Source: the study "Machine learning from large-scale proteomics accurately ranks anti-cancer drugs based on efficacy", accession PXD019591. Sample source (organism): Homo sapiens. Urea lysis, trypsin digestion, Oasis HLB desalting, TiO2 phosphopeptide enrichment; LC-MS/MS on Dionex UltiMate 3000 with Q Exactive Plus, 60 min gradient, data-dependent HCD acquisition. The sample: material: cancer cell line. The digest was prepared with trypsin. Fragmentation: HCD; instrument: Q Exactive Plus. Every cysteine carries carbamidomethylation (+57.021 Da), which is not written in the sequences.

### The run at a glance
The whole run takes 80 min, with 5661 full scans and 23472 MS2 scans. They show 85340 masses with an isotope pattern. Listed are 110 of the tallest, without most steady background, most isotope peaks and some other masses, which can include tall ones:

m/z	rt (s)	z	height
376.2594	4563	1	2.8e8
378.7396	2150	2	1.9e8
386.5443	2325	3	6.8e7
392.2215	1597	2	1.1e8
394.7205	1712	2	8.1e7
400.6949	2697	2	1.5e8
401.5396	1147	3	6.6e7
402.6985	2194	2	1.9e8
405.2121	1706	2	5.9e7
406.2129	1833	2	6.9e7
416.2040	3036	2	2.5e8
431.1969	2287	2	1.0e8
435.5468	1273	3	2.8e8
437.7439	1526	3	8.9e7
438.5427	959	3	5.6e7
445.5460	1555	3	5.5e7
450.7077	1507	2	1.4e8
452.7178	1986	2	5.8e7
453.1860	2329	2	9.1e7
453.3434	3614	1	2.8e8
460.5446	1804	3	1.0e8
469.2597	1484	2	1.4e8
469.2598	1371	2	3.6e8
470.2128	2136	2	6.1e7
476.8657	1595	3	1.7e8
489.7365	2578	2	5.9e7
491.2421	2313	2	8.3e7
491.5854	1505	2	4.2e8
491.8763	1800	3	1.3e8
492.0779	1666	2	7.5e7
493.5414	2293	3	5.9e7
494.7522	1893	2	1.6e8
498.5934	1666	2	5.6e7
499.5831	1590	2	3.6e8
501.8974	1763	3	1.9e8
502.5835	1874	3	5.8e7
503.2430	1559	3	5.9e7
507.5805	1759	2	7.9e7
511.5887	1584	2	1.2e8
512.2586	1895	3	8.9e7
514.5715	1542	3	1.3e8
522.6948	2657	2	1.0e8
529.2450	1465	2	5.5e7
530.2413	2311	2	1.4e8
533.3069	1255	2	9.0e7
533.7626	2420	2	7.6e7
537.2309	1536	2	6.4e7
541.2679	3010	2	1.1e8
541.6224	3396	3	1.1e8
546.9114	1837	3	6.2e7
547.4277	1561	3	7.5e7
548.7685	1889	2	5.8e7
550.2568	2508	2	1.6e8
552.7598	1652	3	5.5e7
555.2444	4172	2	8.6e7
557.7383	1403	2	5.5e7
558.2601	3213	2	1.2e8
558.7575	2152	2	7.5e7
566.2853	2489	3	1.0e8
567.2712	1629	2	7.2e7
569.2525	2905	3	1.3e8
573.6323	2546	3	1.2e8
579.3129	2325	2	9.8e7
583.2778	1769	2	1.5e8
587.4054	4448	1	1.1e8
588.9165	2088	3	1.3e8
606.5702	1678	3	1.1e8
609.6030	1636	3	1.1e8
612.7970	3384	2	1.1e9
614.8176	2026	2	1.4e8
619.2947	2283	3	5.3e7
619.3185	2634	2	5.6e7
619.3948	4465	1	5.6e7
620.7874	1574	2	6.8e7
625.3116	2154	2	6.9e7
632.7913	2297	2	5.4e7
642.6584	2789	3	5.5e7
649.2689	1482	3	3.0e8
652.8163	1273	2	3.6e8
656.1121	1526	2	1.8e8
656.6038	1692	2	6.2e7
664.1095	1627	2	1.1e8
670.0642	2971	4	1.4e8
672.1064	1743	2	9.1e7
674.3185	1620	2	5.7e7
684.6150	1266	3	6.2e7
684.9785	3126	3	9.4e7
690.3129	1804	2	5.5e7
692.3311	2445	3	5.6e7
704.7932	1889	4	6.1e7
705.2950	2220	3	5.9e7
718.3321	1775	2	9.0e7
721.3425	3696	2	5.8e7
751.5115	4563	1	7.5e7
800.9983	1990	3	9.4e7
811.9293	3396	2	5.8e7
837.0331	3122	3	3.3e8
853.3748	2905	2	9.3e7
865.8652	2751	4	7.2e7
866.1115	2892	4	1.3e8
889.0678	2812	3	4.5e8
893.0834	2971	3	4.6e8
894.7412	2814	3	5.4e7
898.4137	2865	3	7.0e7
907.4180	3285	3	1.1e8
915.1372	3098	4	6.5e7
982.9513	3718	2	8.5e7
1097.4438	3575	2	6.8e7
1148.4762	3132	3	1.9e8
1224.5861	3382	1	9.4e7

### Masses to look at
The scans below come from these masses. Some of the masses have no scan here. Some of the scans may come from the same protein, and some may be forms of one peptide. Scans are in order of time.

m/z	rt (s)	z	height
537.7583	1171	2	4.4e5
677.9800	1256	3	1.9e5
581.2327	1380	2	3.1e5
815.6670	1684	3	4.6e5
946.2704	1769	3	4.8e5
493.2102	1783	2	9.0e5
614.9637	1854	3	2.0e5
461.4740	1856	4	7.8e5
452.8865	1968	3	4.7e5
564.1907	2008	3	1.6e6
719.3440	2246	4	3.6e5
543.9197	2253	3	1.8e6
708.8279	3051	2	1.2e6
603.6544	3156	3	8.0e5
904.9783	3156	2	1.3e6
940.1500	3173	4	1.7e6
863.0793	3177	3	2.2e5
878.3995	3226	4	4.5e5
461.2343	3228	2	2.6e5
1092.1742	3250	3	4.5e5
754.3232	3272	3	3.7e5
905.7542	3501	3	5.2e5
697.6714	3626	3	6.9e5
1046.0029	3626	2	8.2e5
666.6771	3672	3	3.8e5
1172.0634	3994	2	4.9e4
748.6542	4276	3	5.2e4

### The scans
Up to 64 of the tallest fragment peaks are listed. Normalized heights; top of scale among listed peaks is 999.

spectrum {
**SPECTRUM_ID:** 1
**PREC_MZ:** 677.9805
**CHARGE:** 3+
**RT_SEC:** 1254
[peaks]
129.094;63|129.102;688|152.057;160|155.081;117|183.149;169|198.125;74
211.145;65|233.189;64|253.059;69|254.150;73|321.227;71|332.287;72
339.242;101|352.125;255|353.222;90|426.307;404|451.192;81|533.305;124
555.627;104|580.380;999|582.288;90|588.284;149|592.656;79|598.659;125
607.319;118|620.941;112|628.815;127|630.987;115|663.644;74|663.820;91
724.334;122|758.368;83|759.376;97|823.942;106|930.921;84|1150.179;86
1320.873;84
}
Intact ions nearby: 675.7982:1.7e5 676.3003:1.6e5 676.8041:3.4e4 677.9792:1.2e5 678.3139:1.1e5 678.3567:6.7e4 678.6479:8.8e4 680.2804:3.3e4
Interpretation: none found

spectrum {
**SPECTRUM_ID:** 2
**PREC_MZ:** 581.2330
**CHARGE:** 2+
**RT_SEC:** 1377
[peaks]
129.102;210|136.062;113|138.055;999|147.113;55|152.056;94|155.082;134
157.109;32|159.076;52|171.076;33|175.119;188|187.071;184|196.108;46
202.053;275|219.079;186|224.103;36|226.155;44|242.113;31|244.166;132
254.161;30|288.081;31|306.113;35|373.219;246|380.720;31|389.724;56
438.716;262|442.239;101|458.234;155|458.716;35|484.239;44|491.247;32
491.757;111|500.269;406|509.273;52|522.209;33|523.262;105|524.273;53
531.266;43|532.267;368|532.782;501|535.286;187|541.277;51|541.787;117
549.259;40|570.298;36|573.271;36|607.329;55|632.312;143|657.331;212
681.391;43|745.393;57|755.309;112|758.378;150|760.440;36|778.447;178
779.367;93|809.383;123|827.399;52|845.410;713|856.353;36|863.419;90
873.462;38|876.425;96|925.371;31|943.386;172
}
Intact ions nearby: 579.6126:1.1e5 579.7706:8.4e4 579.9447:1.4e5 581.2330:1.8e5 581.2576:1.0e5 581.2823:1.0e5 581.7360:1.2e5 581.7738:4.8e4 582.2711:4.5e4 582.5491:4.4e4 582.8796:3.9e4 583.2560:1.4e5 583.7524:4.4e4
Interpretation: AM[+15.9949]STSQS[+79.9663]PTR [0.98]
Protein: Zinc finger protein with KRAB and SCAN domains 8 (ZKSCAN8, Q15776)
Assignments: 175.119: y1; 373.219: y3; 755.309: y6; 856.353: y7; 943.386: y8; 219.079: b2; 306.113: b3; 157.109: y1-H2O; 442.239: y4-H3PO4; 522.209: y4-H2O; 570.298: y5-H3PO4; 657.331: y6-H3PO4; 758.378: y7-H3PO4; 845.410: y8-H3PO4; 925.371: y8-H2O; 155.082: b2-CH4SO; 242.113: b3-CH4SO

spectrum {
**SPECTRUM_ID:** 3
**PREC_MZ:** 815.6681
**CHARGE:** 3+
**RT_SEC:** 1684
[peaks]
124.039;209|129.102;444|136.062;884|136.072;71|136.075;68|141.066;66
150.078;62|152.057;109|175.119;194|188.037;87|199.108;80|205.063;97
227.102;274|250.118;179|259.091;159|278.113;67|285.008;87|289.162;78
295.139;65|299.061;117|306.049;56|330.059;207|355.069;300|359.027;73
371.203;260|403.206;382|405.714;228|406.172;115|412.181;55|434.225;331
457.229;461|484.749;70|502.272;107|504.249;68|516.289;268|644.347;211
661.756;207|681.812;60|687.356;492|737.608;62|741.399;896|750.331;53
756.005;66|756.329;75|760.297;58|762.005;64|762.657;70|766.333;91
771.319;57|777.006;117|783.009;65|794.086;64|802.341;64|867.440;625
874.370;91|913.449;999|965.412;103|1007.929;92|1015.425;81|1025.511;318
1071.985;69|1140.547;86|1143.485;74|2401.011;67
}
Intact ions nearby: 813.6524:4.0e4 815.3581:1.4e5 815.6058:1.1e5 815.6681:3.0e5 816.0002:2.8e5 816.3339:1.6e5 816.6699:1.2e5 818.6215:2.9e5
Interpretation: GM[+15.9949]KDDKEEEEDGTGS[+79.9663]PQLNNR [0.99]
Protein: Beta-arrestin-1 (ARRB1, P49407)
Assignments: 175.119: y1; 289.162: y2; 403.206: y3; 516.289: y4; 644.347: y5; 741.399: y6; 371.203: y6++; 965.412: y8; 205.063: b2; 661.756: b11++; 405.714: y7-H3PO4++; 867.440: y8-H3PO4; 434.225: y8-H3PO4++; 484.749: y9-H3PO4++; 1025.511: y10-H3PO4; 1140.547: y11-H3PO4; 1007.929: y18-H3PO4++; 1071.985: y19-H3PO4++; 141.066: b2-CH4SO; 802.341: b7-H2O; 1143.485: b10-CH4SO; 760.297: b14-H2O++; 783.009: precursor-H3PO4+++; 259.091: internal EE

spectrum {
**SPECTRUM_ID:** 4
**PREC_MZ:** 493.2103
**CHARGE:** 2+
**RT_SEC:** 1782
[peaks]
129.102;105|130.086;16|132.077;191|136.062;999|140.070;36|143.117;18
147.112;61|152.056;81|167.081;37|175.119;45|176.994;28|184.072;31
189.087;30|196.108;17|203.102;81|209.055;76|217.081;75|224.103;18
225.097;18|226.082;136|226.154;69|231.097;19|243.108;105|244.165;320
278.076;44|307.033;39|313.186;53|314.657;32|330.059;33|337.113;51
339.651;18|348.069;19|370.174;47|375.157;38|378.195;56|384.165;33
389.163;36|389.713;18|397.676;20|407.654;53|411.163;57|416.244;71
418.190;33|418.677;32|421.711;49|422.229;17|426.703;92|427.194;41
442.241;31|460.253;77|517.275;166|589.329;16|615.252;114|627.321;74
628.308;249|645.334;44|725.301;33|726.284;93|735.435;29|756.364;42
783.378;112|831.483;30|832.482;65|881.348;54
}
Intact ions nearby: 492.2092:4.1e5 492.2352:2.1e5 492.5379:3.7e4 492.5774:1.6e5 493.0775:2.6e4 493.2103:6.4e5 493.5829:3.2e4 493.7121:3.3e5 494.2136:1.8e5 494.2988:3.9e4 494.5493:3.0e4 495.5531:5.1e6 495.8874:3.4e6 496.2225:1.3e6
Interpretation: NQQGFS[+79.9663]PK [0.99]
Protein: Kinesin-like protein KIF15 (KIF15, Q9NS87)
Assignments: 147.112: y1; 244.165: y2; 411.163: y3; 615.252: y5; 243.108: b2; 129.102: y1-H2O; 130.086: y1-NH3; 226.154: y2-H2O; 313.186: y3-H3PO4; 460.253: y4-H3PO4; 517.275: y5-H3PO4; 645.334: y6-H3PO4; 725.301: y6-H2O; 726.284: y6-NH3; 225.097: b2-H2O; 226.082: b2-NH3

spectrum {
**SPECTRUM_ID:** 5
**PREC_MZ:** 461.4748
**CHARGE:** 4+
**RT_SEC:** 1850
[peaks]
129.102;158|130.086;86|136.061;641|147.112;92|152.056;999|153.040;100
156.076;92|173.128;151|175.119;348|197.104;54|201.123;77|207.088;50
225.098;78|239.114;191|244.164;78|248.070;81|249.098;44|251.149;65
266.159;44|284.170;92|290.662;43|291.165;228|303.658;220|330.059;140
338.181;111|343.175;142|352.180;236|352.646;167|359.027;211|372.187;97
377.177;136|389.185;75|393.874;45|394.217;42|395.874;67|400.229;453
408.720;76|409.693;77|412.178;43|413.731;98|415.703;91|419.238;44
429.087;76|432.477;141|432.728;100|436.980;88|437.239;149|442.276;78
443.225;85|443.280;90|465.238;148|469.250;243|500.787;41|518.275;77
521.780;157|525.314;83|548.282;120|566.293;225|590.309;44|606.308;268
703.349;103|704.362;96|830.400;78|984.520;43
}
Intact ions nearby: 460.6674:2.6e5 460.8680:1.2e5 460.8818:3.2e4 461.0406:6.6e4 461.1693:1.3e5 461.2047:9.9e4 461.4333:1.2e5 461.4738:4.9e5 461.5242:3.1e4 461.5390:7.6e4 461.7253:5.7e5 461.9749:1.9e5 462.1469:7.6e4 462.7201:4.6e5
Interpretation: HTVVEHLVSHHS[+79.9663]PQR [0.99]
Protein: Zinc finger protein 362 (ZNF362, Q5T0B9)
Assignments: 175.119: y1; 400.229: y3; 352.646: y5++; 377.177: y12++++; 239.114: b2; 338.181: b3; 566.293: b5; 703.349: b6; 352.180: b6++; 408.720: b7++; 469.250: y4-H3PO4; 606.308: y5-H3PO4; 303.658: y5-H3PO4++; 372.187: y6-H3PO4++; 830.400: y7-H3PO4; 415.703: y7-H3PO4++; 465.238: y8-H3PO4++; 521.780: y9-H3PO4++; 590.309: y10-H3PO4++; 704.362: y12-H3PO4++; 419.238: b4-H2O; 548.282: b5-H2O; 343.175: b6-H2O++; 984.520: b9-H2O; 436.980: precursor-H3PO4++++; 173.128: internal TV-CO; 197.104: internal SH-CO; 201.123: internal TV; 207.088: internal SH-H2O; 225.098: internal SH; 251.149: internal HL

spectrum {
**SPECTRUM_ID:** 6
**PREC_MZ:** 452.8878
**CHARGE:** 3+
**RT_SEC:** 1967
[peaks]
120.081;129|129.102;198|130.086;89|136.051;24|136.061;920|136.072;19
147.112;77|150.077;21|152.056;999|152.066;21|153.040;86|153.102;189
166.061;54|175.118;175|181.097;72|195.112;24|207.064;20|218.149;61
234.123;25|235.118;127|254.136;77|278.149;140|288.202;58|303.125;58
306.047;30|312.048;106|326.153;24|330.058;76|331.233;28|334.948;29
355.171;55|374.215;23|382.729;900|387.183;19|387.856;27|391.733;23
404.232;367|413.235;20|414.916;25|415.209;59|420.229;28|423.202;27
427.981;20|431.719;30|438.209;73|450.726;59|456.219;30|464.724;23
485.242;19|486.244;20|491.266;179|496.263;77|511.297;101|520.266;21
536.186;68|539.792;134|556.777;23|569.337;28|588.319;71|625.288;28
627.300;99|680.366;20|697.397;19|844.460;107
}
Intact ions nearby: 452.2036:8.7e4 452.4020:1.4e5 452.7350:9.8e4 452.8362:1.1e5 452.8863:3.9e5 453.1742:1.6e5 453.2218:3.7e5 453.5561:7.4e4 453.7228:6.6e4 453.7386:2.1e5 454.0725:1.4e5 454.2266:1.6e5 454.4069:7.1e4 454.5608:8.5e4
Interpretation: T[+79.9663]PPHFQTHLAK [0.99]
Protein: Kinesin-like protein KIF15 (KIF15, Q9NS87)
Assignments: 147.112: y1; 218.149: y2; 331.233: y3; 569.337: y5; 697.397: y6; 844.460: y7; 491.266: y8++; 539.792: y9++; 588.319: y10++; 129.102: y1-H2O; 130.086: y1-NH3; 680.366: y6-NH3; 181.097: b2-H3PO4; 278.149: b3-H3PO4; 415.209: b4-H3PO4; 464.724: b8-H3PO4++; 420.229: precursor-H3PO4+++; 120.081: Imm-F

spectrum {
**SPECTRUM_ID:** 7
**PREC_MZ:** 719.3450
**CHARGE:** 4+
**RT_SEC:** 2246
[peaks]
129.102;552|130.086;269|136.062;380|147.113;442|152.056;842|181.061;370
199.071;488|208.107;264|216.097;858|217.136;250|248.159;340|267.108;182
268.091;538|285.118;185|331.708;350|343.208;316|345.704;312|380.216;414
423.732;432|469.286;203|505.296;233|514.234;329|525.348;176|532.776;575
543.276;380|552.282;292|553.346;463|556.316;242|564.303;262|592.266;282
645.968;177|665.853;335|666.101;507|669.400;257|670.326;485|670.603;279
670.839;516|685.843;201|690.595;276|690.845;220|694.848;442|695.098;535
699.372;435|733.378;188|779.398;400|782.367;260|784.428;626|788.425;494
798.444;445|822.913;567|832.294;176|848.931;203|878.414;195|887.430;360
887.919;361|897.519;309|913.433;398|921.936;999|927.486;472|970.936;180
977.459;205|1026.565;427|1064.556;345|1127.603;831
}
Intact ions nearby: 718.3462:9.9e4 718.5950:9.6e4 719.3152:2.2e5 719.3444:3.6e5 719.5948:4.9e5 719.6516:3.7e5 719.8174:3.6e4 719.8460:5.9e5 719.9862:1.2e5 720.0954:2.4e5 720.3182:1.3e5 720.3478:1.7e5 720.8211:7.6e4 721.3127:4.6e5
Interpretation: SVRPIHS[+79.9663]STSS[+79.9663]PTISIHEVGHTGVTK [0.50]; SVRPIHSS[+79.9663]TSS[+79.9663]PTISIHEVGHTGVTK [0.10]; SVRPIHS[+79.9663]ST[+79.9663]SSPTISIHEVGHTGVTK [0.10]; SVRPIHS[+79.9663]STS[+79.9663]SPTISIHEVGHTGVTK [0.05]
Same sequence; the site is what is uncertain.
Protein: Phosphorylase b kinase regulatory subunit alpha, liver isoform (PHKA2, P46019), if the peptide is right
Assignments (first sequence): 147.113: y1; 248.159: y2; 505.296: y5; 699.372: y7; 798.444: y8; 927.486: y9; 532.776: y10++; 788.425: y15++; 343.208: b3; 553.346: b5; 345.704: b6++; 129.102: y1-H2O; 130.086: y1-NH3; 380.216: b7-H3PO4++; 423.732: b8-H3PO4++; 514.234: b9-H2O++; 525.348: a5; 694.848: precursor-H3PO4++++; 695.098: precursor-H3PO4++++ iso1

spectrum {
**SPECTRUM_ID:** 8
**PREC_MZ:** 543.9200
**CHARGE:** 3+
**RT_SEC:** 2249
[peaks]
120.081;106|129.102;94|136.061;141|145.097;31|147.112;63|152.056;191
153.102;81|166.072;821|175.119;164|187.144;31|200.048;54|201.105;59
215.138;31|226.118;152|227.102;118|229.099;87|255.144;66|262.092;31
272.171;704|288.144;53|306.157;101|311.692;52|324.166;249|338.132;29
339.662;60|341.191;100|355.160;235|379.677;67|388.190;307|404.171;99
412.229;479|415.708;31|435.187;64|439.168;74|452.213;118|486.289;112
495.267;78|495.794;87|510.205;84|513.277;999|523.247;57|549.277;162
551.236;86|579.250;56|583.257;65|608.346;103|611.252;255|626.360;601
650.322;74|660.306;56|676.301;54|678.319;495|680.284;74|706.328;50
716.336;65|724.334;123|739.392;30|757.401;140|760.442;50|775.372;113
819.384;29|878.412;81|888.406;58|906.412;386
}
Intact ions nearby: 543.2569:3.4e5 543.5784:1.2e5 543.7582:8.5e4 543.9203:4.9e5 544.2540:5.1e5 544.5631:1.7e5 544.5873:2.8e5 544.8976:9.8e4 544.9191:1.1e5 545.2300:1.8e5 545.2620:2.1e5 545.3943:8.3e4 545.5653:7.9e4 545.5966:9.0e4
Interpretation: VSHPQEPMLTAS[+79.9663]PR [0.99]
Protein: Carboxyl-terminal PDZ ligand of neuronal nitric oxide synthase protein (NOS1AP, O75052)
Assignments: 175.119: y1; 272.171: y2; 439.168: y3; 510.205: y4; 611.252: y5; 724.334: y6; 324.166: b3; 549.277: b5; 678.319: b6; 339.662: b6++; 775.372: b7; 388.190: b7++; 906.412: b8; 255.144: y2-NH3; 341.191: y3-H3PO4; 412.229: y4-H3PO4; 513.277: y5-H3PO4; 626.360: y6-H3PO4; 706.328: y6-H2O; 757.401: y7-H3PO4; 306.157: b3-H2O; 660.306: b6-H2O; 379.677: b7-NH3++; 888.406: b8-H2O; 650.322: a6; 878.412: a8; 187.144: internal LT-CO; 201.105: internal PM-CO; 215.138: internal LT; 226.118: internal PQ; 227.102: internal EP; 229.099: internal PM; 355.160: internal PQE; 452.213: internal PQEP; 583.257: internal PQEPM

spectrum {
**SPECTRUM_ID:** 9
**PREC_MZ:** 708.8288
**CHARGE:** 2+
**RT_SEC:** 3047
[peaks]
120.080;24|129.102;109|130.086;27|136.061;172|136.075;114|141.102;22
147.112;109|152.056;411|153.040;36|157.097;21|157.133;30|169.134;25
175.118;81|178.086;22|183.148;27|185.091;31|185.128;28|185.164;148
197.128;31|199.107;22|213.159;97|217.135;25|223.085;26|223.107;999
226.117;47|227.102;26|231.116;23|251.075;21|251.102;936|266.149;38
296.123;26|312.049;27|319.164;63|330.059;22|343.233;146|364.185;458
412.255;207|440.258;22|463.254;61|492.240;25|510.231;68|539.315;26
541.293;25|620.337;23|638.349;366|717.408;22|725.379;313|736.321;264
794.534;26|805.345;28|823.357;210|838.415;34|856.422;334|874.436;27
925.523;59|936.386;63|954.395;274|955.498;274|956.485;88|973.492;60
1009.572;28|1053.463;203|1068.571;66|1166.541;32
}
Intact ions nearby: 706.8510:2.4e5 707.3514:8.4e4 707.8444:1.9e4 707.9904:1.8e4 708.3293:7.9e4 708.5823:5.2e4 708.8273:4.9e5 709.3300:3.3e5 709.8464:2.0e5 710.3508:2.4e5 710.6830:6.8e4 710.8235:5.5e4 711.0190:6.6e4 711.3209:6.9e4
Interpretation: SYIVMSPES[+79.9663]PVK [0.99]
Protein: Zinc finger and BTB domain-containing protein 44 (ZBTB44, Q8NCP5)
Assignments: 147.112: y1; 343.233: y3; 510.231: y4; 736.321: y6; 823.357: y7; 954.395: y8; 1053.463: y9; 1166.541: y10; 251.102: b2; 364.185: b3; 463.254: b4; 129.102: y1-H2O; 130.086: y1-NH3; 412.255: y4-H3PO4; 541.293: y5-H3PO4; 638.349: y6-H3PO4; 725.379: y7-H3PO4; 805.345: y7-H2O; 856.422: y8-H3PO4; 936.386: y8-H2O; 1068.571: y10-H3PO4; 223.107: a2; 157.097: internal SP-CO; 169.134: internal PV-CO; 185.091: internal SP; 185.164: internal IV-CO; 197.128: internal PV; 199.107: internal PE-CO; 213.159: internal IV; 227.102: internal PE; 231.116: internal VM; 136.075: Imm-Y

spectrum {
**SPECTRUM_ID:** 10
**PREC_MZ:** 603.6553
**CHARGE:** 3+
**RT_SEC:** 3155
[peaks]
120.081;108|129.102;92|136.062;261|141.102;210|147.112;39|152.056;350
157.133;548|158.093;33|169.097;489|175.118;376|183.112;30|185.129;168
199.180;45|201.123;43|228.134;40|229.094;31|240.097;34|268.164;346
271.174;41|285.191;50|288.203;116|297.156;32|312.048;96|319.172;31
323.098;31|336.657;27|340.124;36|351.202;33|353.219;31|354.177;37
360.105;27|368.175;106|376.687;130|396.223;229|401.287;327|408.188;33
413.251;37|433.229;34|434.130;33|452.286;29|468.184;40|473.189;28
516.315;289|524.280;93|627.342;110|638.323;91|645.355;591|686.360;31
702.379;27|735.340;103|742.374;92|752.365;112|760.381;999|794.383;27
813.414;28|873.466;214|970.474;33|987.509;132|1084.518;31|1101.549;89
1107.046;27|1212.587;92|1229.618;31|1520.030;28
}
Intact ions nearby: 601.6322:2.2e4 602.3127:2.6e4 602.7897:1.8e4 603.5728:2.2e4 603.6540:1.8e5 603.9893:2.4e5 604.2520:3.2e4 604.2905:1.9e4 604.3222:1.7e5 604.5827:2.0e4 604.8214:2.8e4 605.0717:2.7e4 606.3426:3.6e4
Interpretation: ALPAVQQNNLDEDLIR [0.99]
Protein: Ubiquitin-like modifier-activating enzyme 1 (UBA1, P22314)
Assignments: 175.118: y1; 288.203: y2; 401.287: y3; 516.315: y4; 645.355: y5; 760.381: y6; 873.466: y7; 987.509: y8; 1101.549: y9; 1229.618: y10; 185.129: b2; 353.219: b4; 452.286: b5; 158.093: y1-NH3; 271.174: y2-NH3; 627.342: y5-H2O; 742.374: y6-H2O; 970.474: y8-NH3; 1084.518: y9-NH3; 1212.587: y10-NH3; 157.133: a2; 141.102: internal PA-CO; 169.097: internal PA; 228.134: internal VQ; 229.094: internal NN; 268.164: internal PAV; 360.105: internal DED; 396.223: internal PAVQ; 473.189: internal LDED; 524.280: internal PAVQQ; 638.323: internal PAVQQN

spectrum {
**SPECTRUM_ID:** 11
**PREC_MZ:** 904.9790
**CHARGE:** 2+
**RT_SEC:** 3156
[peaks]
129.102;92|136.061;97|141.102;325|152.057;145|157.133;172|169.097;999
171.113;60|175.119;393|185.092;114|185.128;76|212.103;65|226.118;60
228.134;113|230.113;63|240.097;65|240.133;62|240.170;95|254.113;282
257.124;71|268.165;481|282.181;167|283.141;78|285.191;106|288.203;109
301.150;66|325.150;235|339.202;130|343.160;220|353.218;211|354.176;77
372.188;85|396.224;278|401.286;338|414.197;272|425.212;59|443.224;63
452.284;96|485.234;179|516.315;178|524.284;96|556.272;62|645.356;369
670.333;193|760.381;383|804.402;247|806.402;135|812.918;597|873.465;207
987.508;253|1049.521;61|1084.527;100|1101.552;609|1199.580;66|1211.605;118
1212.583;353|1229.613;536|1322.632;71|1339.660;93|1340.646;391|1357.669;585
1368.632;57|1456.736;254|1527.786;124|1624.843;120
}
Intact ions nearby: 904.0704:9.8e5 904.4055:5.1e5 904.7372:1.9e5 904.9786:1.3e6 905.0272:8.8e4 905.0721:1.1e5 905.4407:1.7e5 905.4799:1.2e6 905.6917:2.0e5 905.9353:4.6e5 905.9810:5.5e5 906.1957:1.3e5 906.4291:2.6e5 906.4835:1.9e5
Same neutral mass as scan 10, in a different charge state and at about the same time. The peaks in common include that scan's y3, y4, y5, y6, y7, y8, y9 and y10.
Interpretation: ALPAVQQNNLDEDLIR [0.99]
Protein: Ubiquitin-like modifier-activating enzyme 1 (UBA1, P22314)
Assignments: 175.119: y1; 288.203: y2; 401.286: y3; 516.315: y4; 645.356: y5; 760.381: y6; 873.465: y7; 987.508: y8; 1101.552: y9; 1229.613: y10; 1357.669: y11; 1456.736: y12; 1527.786: y13; 812.918: y14++; 185.128: b2; 282.181: b3; 353.218: b4; 452.284: b5; 1084.527: y9-NH3; 1211.605: y10-H2O; 1212.583: y10-NH3; 1339.660: y11-H2O; 1340.646: y11-NH3; 670.333: y11-H2O++; 804.402: y14-NH3++; 157.133: a2; 141.102: internal PA-CO; 169.097: internal PA; 171.113: internal AV; 228.134: internal VQ; 257.124: internal QQ; 268.165: internal PAV; 343.160: internal NLD; 396.224: internal PAVQ; 524.284: internal PAVQQ

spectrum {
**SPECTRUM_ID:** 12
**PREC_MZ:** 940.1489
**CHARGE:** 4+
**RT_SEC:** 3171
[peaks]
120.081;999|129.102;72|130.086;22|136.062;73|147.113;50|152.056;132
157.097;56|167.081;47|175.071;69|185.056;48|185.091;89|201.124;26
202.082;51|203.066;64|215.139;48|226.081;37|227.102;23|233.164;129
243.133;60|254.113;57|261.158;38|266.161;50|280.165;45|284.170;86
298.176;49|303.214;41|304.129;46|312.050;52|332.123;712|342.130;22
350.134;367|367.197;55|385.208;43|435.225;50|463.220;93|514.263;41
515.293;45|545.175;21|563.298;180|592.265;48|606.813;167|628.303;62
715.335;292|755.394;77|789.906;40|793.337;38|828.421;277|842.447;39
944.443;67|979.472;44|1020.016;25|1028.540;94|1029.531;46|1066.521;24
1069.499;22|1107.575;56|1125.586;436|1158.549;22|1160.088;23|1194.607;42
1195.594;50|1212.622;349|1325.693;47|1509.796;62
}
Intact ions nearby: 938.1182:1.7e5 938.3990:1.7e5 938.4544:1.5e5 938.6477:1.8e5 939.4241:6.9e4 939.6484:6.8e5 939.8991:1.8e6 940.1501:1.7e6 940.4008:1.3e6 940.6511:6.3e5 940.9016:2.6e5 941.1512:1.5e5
Interpretation: DSFIENSSSNCTS[+79.9663]GSSKPNS[+79.9663]PSISPSILSNTEHK at M+2 [0.30]; DSFIENSSSNCTSGSS[+79.9663]KPNS[+79.9663]PSISPSILSNTEHK at M+2 [0.25]; DSFIENSSSNCTSGS[+79.9663]SKPNS[+79.9663]PSISPSILSNTEHK at M+2 [0.25]; DSFIENSSS[+79.9663]NCTSGSSKPNS[+79.9663]PSISPSILSNTEHK at M+2 [0.05]
Same sequence; the site is what is uncertain.
Protein: Ataxin-2 (ATXN2, Q99700)
Assignments (first sequence): 147.113: y1; 284.170: y2; 514.263: y4; 628.303: y5; 715.335: y6; 828.421: y7; 1028.540: y9; 1125.586: y10; 563.298: y10++; 1212.622: y11; 606.813: y11++; 1325.693: y12; 1509.796: y14; 755.394: y14++; 944.443: y17++; 203.066: b2; 350.134: b3; 463.220: b4; 592.265: b5; 793.337: b7; 129.102: y1-H2O; 130.086: y1-NH3; 266.161: y2-H2O; 1107.575: y10-H2O; 1194.607: y11-H2O; 1195.594: y11-NH3; 789.906: y15-H3PO4++; 1158.549: y22-H3PO4++; 185.056: b2-H2O; 332.123: b3-H2O; 175.071: a2; 435.225: a4; 157.097: internal PS-CO; 167.081: internal PS-H2O; 185.091: internal PS; 201.124: internal SI; 202.082: internal NS; 215.139: internal IE-CO; 233.164: internal FI-CO; 243.133: internal IE; 261.158: internal FI; 280.165: internal PSI-H2O; 298.176: internal PSI; 385.208: internal PSIS; 120.081: Imm-F

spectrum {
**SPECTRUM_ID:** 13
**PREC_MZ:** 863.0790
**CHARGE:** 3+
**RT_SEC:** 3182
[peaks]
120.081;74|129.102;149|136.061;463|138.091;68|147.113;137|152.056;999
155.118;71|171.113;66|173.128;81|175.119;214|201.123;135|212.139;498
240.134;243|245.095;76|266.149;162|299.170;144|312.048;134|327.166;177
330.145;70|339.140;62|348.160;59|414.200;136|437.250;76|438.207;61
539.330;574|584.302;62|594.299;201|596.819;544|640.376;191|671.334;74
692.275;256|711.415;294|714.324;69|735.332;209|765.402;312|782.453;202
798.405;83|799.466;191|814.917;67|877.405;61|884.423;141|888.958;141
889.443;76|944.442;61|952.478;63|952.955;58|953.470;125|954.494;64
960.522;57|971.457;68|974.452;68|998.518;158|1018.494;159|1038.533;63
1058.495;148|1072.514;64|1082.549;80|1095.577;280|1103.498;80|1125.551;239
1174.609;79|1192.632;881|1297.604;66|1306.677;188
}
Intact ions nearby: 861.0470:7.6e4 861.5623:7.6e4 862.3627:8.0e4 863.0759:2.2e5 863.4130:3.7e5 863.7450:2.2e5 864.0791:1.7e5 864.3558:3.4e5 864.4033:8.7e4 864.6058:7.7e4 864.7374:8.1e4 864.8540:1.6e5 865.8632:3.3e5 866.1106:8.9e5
Interpretation: GS[+79.9663]ISSGLEFVSHNPPSEAATPPVAR [0.65]; GSIS[+79.9663]SGLEFVSHNPPSEAATPPVAR [0.20]; GSISS[+79.9663]GLEFVSHNPPSEAATPPVAR [0.10]
Same sequence; the site is what is uncertain.
Protein: Ataxin-2 (ATXN2, Q99700)
Assignments (first sequence): 175.119: y1; 539.330: y5; 640.376: y6; 711.415: y7; 782.453: y8; 998.518: y10; 1095.577: y11; 1192.632: y12; 596.819: y12++; 1306.677: y13; 888.958: y17++; 953.470: y18++; 1038.533: y20++; 1125.551: y22++; 1174.609: y12-H2O; 240.134: b3-H3PO4; 327.166: b4-H3PO4; 414.200: b5-H3PO4; 584.302: b7-H3PO4; 1297.604: b13-H3PO4; 171.113: internal GL; 173.128: internal IS-CO; 201.123: internal IS; 339.140: internal SHN; 438.207: internal VSHN; 120.081: Imm-F

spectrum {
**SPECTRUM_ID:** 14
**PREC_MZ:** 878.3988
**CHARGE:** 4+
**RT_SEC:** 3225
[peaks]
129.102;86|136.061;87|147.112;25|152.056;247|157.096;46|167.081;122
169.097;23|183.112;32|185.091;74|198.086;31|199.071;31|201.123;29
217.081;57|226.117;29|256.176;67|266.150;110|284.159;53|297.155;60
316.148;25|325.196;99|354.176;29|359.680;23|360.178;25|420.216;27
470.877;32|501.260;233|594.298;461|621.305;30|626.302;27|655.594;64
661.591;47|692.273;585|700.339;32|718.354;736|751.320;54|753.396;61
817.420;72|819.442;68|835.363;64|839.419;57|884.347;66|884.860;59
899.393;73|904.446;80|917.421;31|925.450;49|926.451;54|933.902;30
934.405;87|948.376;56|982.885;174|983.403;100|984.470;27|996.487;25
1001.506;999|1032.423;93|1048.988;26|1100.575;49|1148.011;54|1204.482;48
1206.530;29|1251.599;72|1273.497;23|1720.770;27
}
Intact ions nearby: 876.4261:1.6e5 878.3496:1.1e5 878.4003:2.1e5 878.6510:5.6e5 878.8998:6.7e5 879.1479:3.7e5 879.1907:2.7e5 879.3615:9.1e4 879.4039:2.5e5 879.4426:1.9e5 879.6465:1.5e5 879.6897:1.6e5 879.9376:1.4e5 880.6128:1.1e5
Interpretation: RVS[+79.9663]GPDPKPGSNCS[+79.9663]PAQSVLSEVPSVPTNGMAK [0.80]; RVS[+79.9663]GPDPKPGS[+79.9663]NCSPAQSVLSEVPSVPTNGMAK [0.15]
Same sequence; the site is what is uncertain.
Protein: Ubiquitin-like modifier-activating enzyme 1 (UBA1, P22314)
Assignments (first sequence): 147.112: y1; 621.305: y6; 718.354: y7; 359.680: y7++; 817.420: y8; 904.446: y9; 1001.506: y10; 501.260: y10++; 1100.575: y11; 256.176: b2; 692.273: b6; 917.421: b8; 884.347: b16++; 948.376: b17++; 661.591: b18+++; 129.102: y1-H2O; 201.123: y2-NH3; 700.339: y7-H2O; 984.470: y10-NH3; 325.196: b3-H3PO4; 594.298: b6-H3PO4; 819.442: b8-H3PO4; 751.320: b14-H3PO4++; 835.363: b16-H3PO4++; 899.393: b17-H3PO4++; 982.885: b18-H2O++; 1032.423: b19-H2O++; 1048.988: b20-H3PO4++; 157.096: internal PS-CO; 167.081: internal PS-H2O; 169.097: internal PA; 185.091: internal PS; 199.071: internal SE-H2O; 217.081: internal SE; 266.150: internal VPS-H2O; 284.159: internal VPS; 297.155: internal PAQ; 316.148: internal SEV

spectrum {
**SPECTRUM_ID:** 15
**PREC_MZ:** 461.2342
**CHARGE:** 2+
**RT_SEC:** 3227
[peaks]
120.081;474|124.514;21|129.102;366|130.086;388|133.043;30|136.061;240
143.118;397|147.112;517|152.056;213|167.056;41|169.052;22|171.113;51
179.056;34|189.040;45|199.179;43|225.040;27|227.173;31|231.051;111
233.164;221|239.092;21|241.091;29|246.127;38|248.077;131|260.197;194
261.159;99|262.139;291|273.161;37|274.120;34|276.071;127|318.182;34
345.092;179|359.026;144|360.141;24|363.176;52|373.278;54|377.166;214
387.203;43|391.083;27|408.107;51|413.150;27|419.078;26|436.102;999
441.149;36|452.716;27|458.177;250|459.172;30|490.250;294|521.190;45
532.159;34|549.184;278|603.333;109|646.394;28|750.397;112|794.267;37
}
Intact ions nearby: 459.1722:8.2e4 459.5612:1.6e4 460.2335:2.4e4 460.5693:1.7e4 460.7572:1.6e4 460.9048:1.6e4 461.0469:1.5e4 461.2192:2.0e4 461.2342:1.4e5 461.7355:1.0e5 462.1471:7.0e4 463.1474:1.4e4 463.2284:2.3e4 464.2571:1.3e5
Interpretation: unassigned

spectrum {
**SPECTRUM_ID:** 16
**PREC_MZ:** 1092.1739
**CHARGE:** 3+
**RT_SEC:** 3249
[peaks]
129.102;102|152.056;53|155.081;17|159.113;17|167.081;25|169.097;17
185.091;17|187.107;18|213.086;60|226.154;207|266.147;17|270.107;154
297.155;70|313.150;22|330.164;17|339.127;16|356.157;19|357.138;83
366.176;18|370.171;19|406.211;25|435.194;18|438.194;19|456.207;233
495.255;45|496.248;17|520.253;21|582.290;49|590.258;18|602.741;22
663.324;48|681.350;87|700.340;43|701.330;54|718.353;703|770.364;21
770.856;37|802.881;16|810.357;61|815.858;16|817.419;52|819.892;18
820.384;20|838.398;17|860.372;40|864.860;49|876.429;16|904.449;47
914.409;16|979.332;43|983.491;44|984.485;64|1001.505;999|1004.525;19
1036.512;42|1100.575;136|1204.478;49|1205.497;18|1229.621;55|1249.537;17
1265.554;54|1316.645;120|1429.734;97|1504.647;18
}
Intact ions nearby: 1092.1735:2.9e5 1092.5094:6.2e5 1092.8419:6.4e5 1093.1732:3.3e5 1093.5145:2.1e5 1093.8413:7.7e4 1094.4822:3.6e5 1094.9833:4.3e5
Interpretation: VSGPDPKPGSNCS[+79.9663]PAQSVLSEVPSVPTNGMAK [0.75]; VSGPDPKPGSNCSPAQS[+79.9663]VLSEVPSVPTNGMAK [0.15]
Same sequence; the site is what is uncertain.
Protein: Ubiquitin-like modifier-activating enzyme 1 (UBA1, P22314)
Assignments (first sequence): 406.211: y4; 520.253: y5; 718.353: y7; 817.419: y8; 904.449: y9; 1001.505: y10; 1100.575: y11; 1229.621: y12; 1316.645: y13; 1429.734: y14; 187.107: b2; 456.207: b5; 681.350: b7; 129.102: y1-H2O; 700.340: y7-H2O; 701.330: y7-NH3; 983.491: y10-H2O; 984.485: y10-NH3; 169.097: b2-H2O; 438.194: b5-H2O; 590.258: b12-NH3++; 1265.554: b13-H3PO4; 864.860: b17-H2O++; 159.113: a2; 155.081: internal GP; 167.081: internal PS-H2O; 185.091: internal PS; 213.086: internal PD; 226.154: internal PK; 270.107: internal GPD; 297.155: internal PAQ; 313.150: internal PTN; 330.164: internal LSE; 356.157: internal PGSN; 357.138: internal SGPD; 370.171: internal PTNG

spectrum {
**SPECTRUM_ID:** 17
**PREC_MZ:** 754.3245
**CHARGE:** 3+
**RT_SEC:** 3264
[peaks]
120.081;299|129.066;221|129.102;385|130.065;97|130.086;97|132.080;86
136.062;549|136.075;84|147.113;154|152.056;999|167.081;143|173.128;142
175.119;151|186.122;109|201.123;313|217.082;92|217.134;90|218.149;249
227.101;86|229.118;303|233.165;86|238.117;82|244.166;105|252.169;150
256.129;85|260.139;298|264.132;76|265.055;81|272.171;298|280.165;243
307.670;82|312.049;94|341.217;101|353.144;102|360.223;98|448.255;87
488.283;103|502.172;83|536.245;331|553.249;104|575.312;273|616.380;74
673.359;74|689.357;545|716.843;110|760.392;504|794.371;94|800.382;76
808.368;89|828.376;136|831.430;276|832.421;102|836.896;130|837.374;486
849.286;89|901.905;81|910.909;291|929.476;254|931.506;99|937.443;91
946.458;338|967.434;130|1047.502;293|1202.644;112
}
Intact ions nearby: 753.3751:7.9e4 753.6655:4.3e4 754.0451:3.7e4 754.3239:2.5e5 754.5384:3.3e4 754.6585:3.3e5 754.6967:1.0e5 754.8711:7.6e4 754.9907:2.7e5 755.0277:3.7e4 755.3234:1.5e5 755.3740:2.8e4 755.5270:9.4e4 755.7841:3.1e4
Interpretation: VSS[+79.9663]PLPS[+79.9663]PSAMTDAANSQAAAK [0.50]; VSSPLPS[+79.9663]PS[+79.9663]AMTDAANSQAAAK [0.15]; VS[+79.9663]SPLPS[+79.9663]PSAMTDAANSQAAAK [0.15]; VSS[+79.9663]PLPSPS[+79.9663]AMTDAANSQAAAK [0.15]
Same sequence; the site is what is uncertain.
Protein: Transcriptional repressor p66-beta (GATAD2B, Q8WXI9)
Assignments (first sequence): 147.113: y1; 218.149: y2; 360.223: y4; 488.283: y5; 575.312: y6; 689.357: y7; 760.392: y8; 831.430: y9; 946.458: y10; 1047.502: y11; 129.102: y1-H2O; 130.086: y1-NH3; 201.123: y2-NH3; 256.129: b3-H3PO4

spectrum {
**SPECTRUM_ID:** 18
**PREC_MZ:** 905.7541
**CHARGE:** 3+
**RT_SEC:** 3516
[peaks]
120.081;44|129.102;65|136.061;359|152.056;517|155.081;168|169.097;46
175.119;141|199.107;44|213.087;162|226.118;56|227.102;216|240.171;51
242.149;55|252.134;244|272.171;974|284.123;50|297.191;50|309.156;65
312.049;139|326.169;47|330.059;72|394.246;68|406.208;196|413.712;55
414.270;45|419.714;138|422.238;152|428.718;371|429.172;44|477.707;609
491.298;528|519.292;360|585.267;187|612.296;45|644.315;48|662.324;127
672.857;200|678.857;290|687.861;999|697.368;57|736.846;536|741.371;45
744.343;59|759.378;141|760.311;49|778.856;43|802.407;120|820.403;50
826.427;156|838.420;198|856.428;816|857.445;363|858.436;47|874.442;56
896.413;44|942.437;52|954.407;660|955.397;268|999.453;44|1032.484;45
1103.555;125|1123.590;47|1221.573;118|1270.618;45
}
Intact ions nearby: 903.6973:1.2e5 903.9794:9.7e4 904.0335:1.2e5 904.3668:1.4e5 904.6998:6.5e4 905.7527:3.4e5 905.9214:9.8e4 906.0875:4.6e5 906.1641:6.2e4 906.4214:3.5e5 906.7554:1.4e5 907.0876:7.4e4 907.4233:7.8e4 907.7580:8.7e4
Interpretation: ETIQGTGSWGPEPPGPGIPPAYSS[+79.9663]PR [0.75]; ETIQGTGSWGPEPPGPGIPPAYS[+79.9663]SPR [0.15]
Same sequence; the site is what is uncertain.
Protein: Sentrin-specific protease 3 (SENP3, Q9H4L4)
Assignments (first sequence): 175.119: y1; 272.171: y2; 954.407: y8; 477.707: y8++; 1221.573: y11; 736.846: y14++; 662.324: y6-H3PO4; 759.378: y7-H3PO4; 856.428: y8-H3PO4; 428.718: y8-H3PO4++; 1123.590: y11-H3PO4; 687.861: y14-H3PO4++; 213.087: b2-H2O; 326.169: b3-H2O; 612.296: b6-H2O; 942.437: b9-H2O; 999.453: b10-H2O; 155.081: internal GP; 169.097: internal PA; 199.107: internal PE-CO; 227.102: internal PE; 242.149: internal IQ; 252.134: internal PPG; 284.123: internal GPE; 309.156: internal PGPG; 406.208: internal PPGPG; 422.238: internal PGPGI; 519.292: internal PPGPGI

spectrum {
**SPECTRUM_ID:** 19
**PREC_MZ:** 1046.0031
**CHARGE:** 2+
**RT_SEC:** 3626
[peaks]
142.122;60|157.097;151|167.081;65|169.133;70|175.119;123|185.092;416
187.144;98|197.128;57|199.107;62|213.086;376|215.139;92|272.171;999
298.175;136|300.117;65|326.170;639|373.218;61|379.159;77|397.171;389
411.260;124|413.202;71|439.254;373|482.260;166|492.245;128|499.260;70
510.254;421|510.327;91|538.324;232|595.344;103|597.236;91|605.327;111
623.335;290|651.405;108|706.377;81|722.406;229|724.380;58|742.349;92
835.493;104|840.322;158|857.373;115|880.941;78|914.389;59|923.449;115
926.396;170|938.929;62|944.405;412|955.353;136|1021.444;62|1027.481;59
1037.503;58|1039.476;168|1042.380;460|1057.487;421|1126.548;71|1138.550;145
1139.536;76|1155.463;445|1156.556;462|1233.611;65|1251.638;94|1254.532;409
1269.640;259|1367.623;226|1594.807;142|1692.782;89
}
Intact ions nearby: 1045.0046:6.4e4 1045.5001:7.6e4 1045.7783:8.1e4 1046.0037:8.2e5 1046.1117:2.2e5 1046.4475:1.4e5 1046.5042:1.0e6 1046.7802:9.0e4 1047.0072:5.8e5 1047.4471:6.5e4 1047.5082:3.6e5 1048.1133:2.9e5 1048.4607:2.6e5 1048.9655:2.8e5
Interpretation: LTPSPDIIVLSDNEASS[+79.9663]PR [0.95]; LTPSPDIIVLSDNEAS[+79.9663]SPR [0.05]
Same sequence; the site is what is uncertain.
Protein: Transcriptional repressor p66-beta (GATAD2B, Q8WXI9)
Assignments (first sequence): 175.119: y1; 272.171: y2; 597.236: y5; 840.322: y7; 955.353: y8; 1042.380: y9; 1155.463: y10; 1254.532: y11; 1367.623: y12; 1692.782: y15; 938.929: y17++; 215.139: b2; 724.380: b7; 499.260: y5-H3PO4; 742.349: y7-H3PO4; 857.373: y8-H3PO4; 944.405: y9-H3PO4; 1057.487: y10-H3PO4; 1156.556: y11-H3PO4; 1269.640: y12-H3PO4; 1594.807: y15-H3PO4; 197.128: b2-H2O; 706.377: b7-H2O; 187.144: a2; 157.097: internal PS-CO; 167.081: internal PS-H2O; 185.092: internal PS; 199.107: internal TP; 213.086: internal PD; 300.117: internal SPD; 326.170: internal PDI; 397.171: internal PSPD; 413.202: internal SPDI; 439.254: internal PDII; 510.254: internal PSPDI; 538.324: internal PDIIV; 623.335: internal PSPDII; 651.405: internal PDIIVL

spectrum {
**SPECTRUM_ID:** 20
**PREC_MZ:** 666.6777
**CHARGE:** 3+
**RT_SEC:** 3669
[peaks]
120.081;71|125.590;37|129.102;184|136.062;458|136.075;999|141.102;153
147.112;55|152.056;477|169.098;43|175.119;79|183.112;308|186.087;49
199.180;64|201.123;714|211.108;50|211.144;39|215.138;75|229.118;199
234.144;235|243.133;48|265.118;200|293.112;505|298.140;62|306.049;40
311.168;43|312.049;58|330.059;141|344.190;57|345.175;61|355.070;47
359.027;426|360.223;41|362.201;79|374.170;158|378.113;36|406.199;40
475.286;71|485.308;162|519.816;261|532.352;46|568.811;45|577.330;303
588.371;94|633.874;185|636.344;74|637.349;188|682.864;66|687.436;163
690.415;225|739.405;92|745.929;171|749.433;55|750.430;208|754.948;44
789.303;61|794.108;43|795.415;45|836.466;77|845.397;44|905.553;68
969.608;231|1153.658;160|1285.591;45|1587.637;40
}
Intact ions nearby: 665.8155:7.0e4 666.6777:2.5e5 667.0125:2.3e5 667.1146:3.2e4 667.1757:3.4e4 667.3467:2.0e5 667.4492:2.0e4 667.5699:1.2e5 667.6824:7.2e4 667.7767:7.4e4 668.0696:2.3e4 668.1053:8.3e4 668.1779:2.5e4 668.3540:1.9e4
Interpretation: EVYELLDS[+79.9663]PGKVLLQSK [0.99]
Protein: Bifunctional phosphoribosylaminoimidazole carboxylase/phosphoribosylaminoimidazole succinocarboxamide synthetase (PAICS, P22234)
Assignments: 147.112: y1; 234.144: y2; 362.201: y3; 475.286: y4; 588.371: y5; 687.436: y6; 969.608: y9; 485.308: y9++; 568.811: y10++; 682.864: y12++; 739.405: y13++; 229.118: b2; 129.102: y1-H2O; 344.190: y3-H2O; 345.175: y3-NH3; 519.816: y10-H3PO4++; 1153.658: y11-H3PO4; 577.330: y11-H3PO4++; 633.874: y12-H3PO4++; 690.415: y13-H3PO4++; 795.415: y14-NH3++; 836.466: y15-H3PO4++; 211.108: b2-H2O; 374.170: b3-H2O; 201.123: a2; 215.138: internal EL-CO; 243.133: internal EL; 265.118: internal YE-CO; 293.112: internal YE; 406.199: internal YEL; 136.075: Imm-Y

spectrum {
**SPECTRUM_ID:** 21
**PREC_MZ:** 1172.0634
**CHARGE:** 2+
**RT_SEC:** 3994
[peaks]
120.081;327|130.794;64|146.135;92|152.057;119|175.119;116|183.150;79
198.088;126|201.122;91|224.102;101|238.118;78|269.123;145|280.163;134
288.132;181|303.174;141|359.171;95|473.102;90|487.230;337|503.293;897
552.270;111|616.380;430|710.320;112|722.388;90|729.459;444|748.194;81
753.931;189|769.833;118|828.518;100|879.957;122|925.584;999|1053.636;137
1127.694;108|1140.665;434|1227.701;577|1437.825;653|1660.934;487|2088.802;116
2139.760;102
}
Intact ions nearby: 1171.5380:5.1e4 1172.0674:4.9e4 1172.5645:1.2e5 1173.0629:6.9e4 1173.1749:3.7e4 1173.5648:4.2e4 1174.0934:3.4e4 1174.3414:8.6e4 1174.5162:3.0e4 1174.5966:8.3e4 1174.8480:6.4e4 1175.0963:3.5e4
Interpretation: FAQS[+79.9663]APGS[+79.9663]PLSSQPVLITVQR [0.98]
Protein: Forkhead box protein K2 (FOXK2, Q01167)
Assignments: 175.119: y1; 303.174: y2; 503.293: y4; 616.380: y5; 729.459: y6; 828.518: y7; 925.584: y8; 1053.636: y9; 1140.665: y10; 1227.701: y11; 1437.825: y13; 879.957: y16++; 753.931: y14-H3PO4++; 1660.934: y16-H3PO4; 487.230: b5-H3PO4; 201.122: internal LS; 120.081: Imm-F

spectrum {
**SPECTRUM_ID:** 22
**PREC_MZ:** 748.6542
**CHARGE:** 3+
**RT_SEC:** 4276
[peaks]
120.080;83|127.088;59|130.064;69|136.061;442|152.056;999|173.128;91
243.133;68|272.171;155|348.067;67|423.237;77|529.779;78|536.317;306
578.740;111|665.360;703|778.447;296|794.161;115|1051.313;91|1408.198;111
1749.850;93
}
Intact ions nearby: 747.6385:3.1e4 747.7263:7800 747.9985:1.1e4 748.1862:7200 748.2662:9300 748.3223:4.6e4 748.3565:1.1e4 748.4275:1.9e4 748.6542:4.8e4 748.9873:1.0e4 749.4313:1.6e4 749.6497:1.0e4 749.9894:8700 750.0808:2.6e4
Interpretation: LSGQNAM[+15.9949]GS[+79.9663]QDS[+79.9663]LLEITFR at M+1 [0.25]; LS[+79.9663]GQNAM[+15.9949]GSQDS[+79.9663]LLEITFR at M+1 [0.20]; LS[+79.9663]GQNAM[+15.9949]GS[+79.9663]QDSLLEITFR at M+1 [0.15]
Same sequence; the site is what is uncertain.
Protein: Carboxyl-terminal PDZ ligand of neuronal nitric oxide synthase protein (NOS1AP, O75052), if the peptide is right
Assignments (first sequence): 423.237: y3; 536.317: y4; 665.360: y5; 778.447: y6; 173.128: a2; 120.080: Imm-F

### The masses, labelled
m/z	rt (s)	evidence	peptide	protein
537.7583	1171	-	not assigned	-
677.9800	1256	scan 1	not assigned	-
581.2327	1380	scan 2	AM[+15.9949]STSQS[+79.9663]PTR	ZKSCAN8
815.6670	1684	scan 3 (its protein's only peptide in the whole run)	GM[+15.9949]KDDKEEEEDGTGS[+79.9663]PQLNNR	ARRB1 (rests on one peptide)
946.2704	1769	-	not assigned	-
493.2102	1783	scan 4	NQQGFS[+79.9663]PK	KIF15
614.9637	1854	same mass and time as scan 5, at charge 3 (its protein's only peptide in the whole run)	HTVVEHLVSHHS[+79.9663]PQR	ZNF362 (rests on one peptide)
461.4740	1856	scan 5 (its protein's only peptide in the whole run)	HTVVEHLVSHHS[+79.9663]PQR	ZNF362 (rests on one peptide)
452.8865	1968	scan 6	T[+79.9663]PPHFQTHLAK	KIF15
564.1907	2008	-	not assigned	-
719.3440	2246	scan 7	SVRPIHS[+79.9663]STSS[+79.9663]PTISIHEVGHTGVTK (uncertain)	PHKA2, if the peptide is right
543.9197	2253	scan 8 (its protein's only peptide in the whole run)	VSHPQEPMLTAS[+79.9663]PR	NOS1AP (rests on one peptide)
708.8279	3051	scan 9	SYIVMSPES[+79.9663]PVK	ZBTB44
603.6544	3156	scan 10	ALPAVQQNNLDEDLIR	UBA1
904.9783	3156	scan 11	ALPAVQQNNLDEDLIR	UBA1
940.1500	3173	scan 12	DSFIENSSSNCTS[+79.9663]GSSKPNS[+79.9663]PSISPSILSNTEHK at M+2 (site uncertain)	ATXN2
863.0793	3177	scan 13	GS[+79.9663]ISSGLEFVSHNPPSEAATPPVAR (site uncertain)	ATXN2
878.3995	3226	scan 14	RVS[+79.9663]GPDPKPGSNCS[+79.9663]PAQSVLSEVPSVPTNGMAK (site uncertain)	UBA1
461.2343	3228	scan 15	not assigned	-
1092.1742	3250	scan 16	VSGPDPKPGSNCS[+79.9663]PAQSVLSEVPSVPTNGMAK (site uncertain)	UBA1
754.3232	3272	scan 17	VSS[+79.9663]PLPS[+79.9663]PSAMTDAANSQAAAK (site uncertain)	GATAD2B
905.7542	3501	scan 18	ETIQGTGSWGPEPPGPGIPPAYSS[+79.9663]PR (site uncertain)	SENP3
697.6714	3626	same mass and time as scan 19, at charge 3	LTPSPDIIVLSDNEASS[+79.9663]PR (site uncertain)	GATAD2B
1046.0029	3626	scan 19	LTPSPDIIVLSDNEASS[+79.9663]PR (site uncertain)	GATAD2B
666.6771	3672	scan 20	EVYELLDS[+79.9663]PGKVLLQSK	PAICS
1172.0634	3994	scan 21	FAQS[+79.9663]APGS[+79.9663]PLSSQPVLITVQR	FOXK2
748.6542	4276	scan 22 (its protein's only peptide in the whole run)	LSGQNAM[+15.9949]GS[+79.9663]QDS[+79.9663]LLEITFR at M+1 (only a guess)	NOS1AP, if the peptide is right (rests on one peptide)

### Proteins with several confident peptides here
- Scans 4 and 6: 2 peptides of Kinesin-like protein KIF15 (KIF15, Q9NS87). These scans cover residues 563-570 and 1144-1154 of its 1388 residues.
- Scans 10, 11, 14 and 16: 3 peptides of Ubiquitin-like modifier-activating enzyme 1 (UBA1, P22314). These scans cover residues 11-43 and 369-384 of its 1058 residues.
- Scans 12 and 13: 2 peptides of Ataxin-2 (ATXN2, Q99700). These scans cover residues 641-665 and 842-875 of its 1313 residues.
- Scans 17 and 19: 2 peptides of Transcriptional repressor p66-beta (GATAD2B, Q8WXI9). These scans cover residues 119-137 and 332-353 of its 593 residues.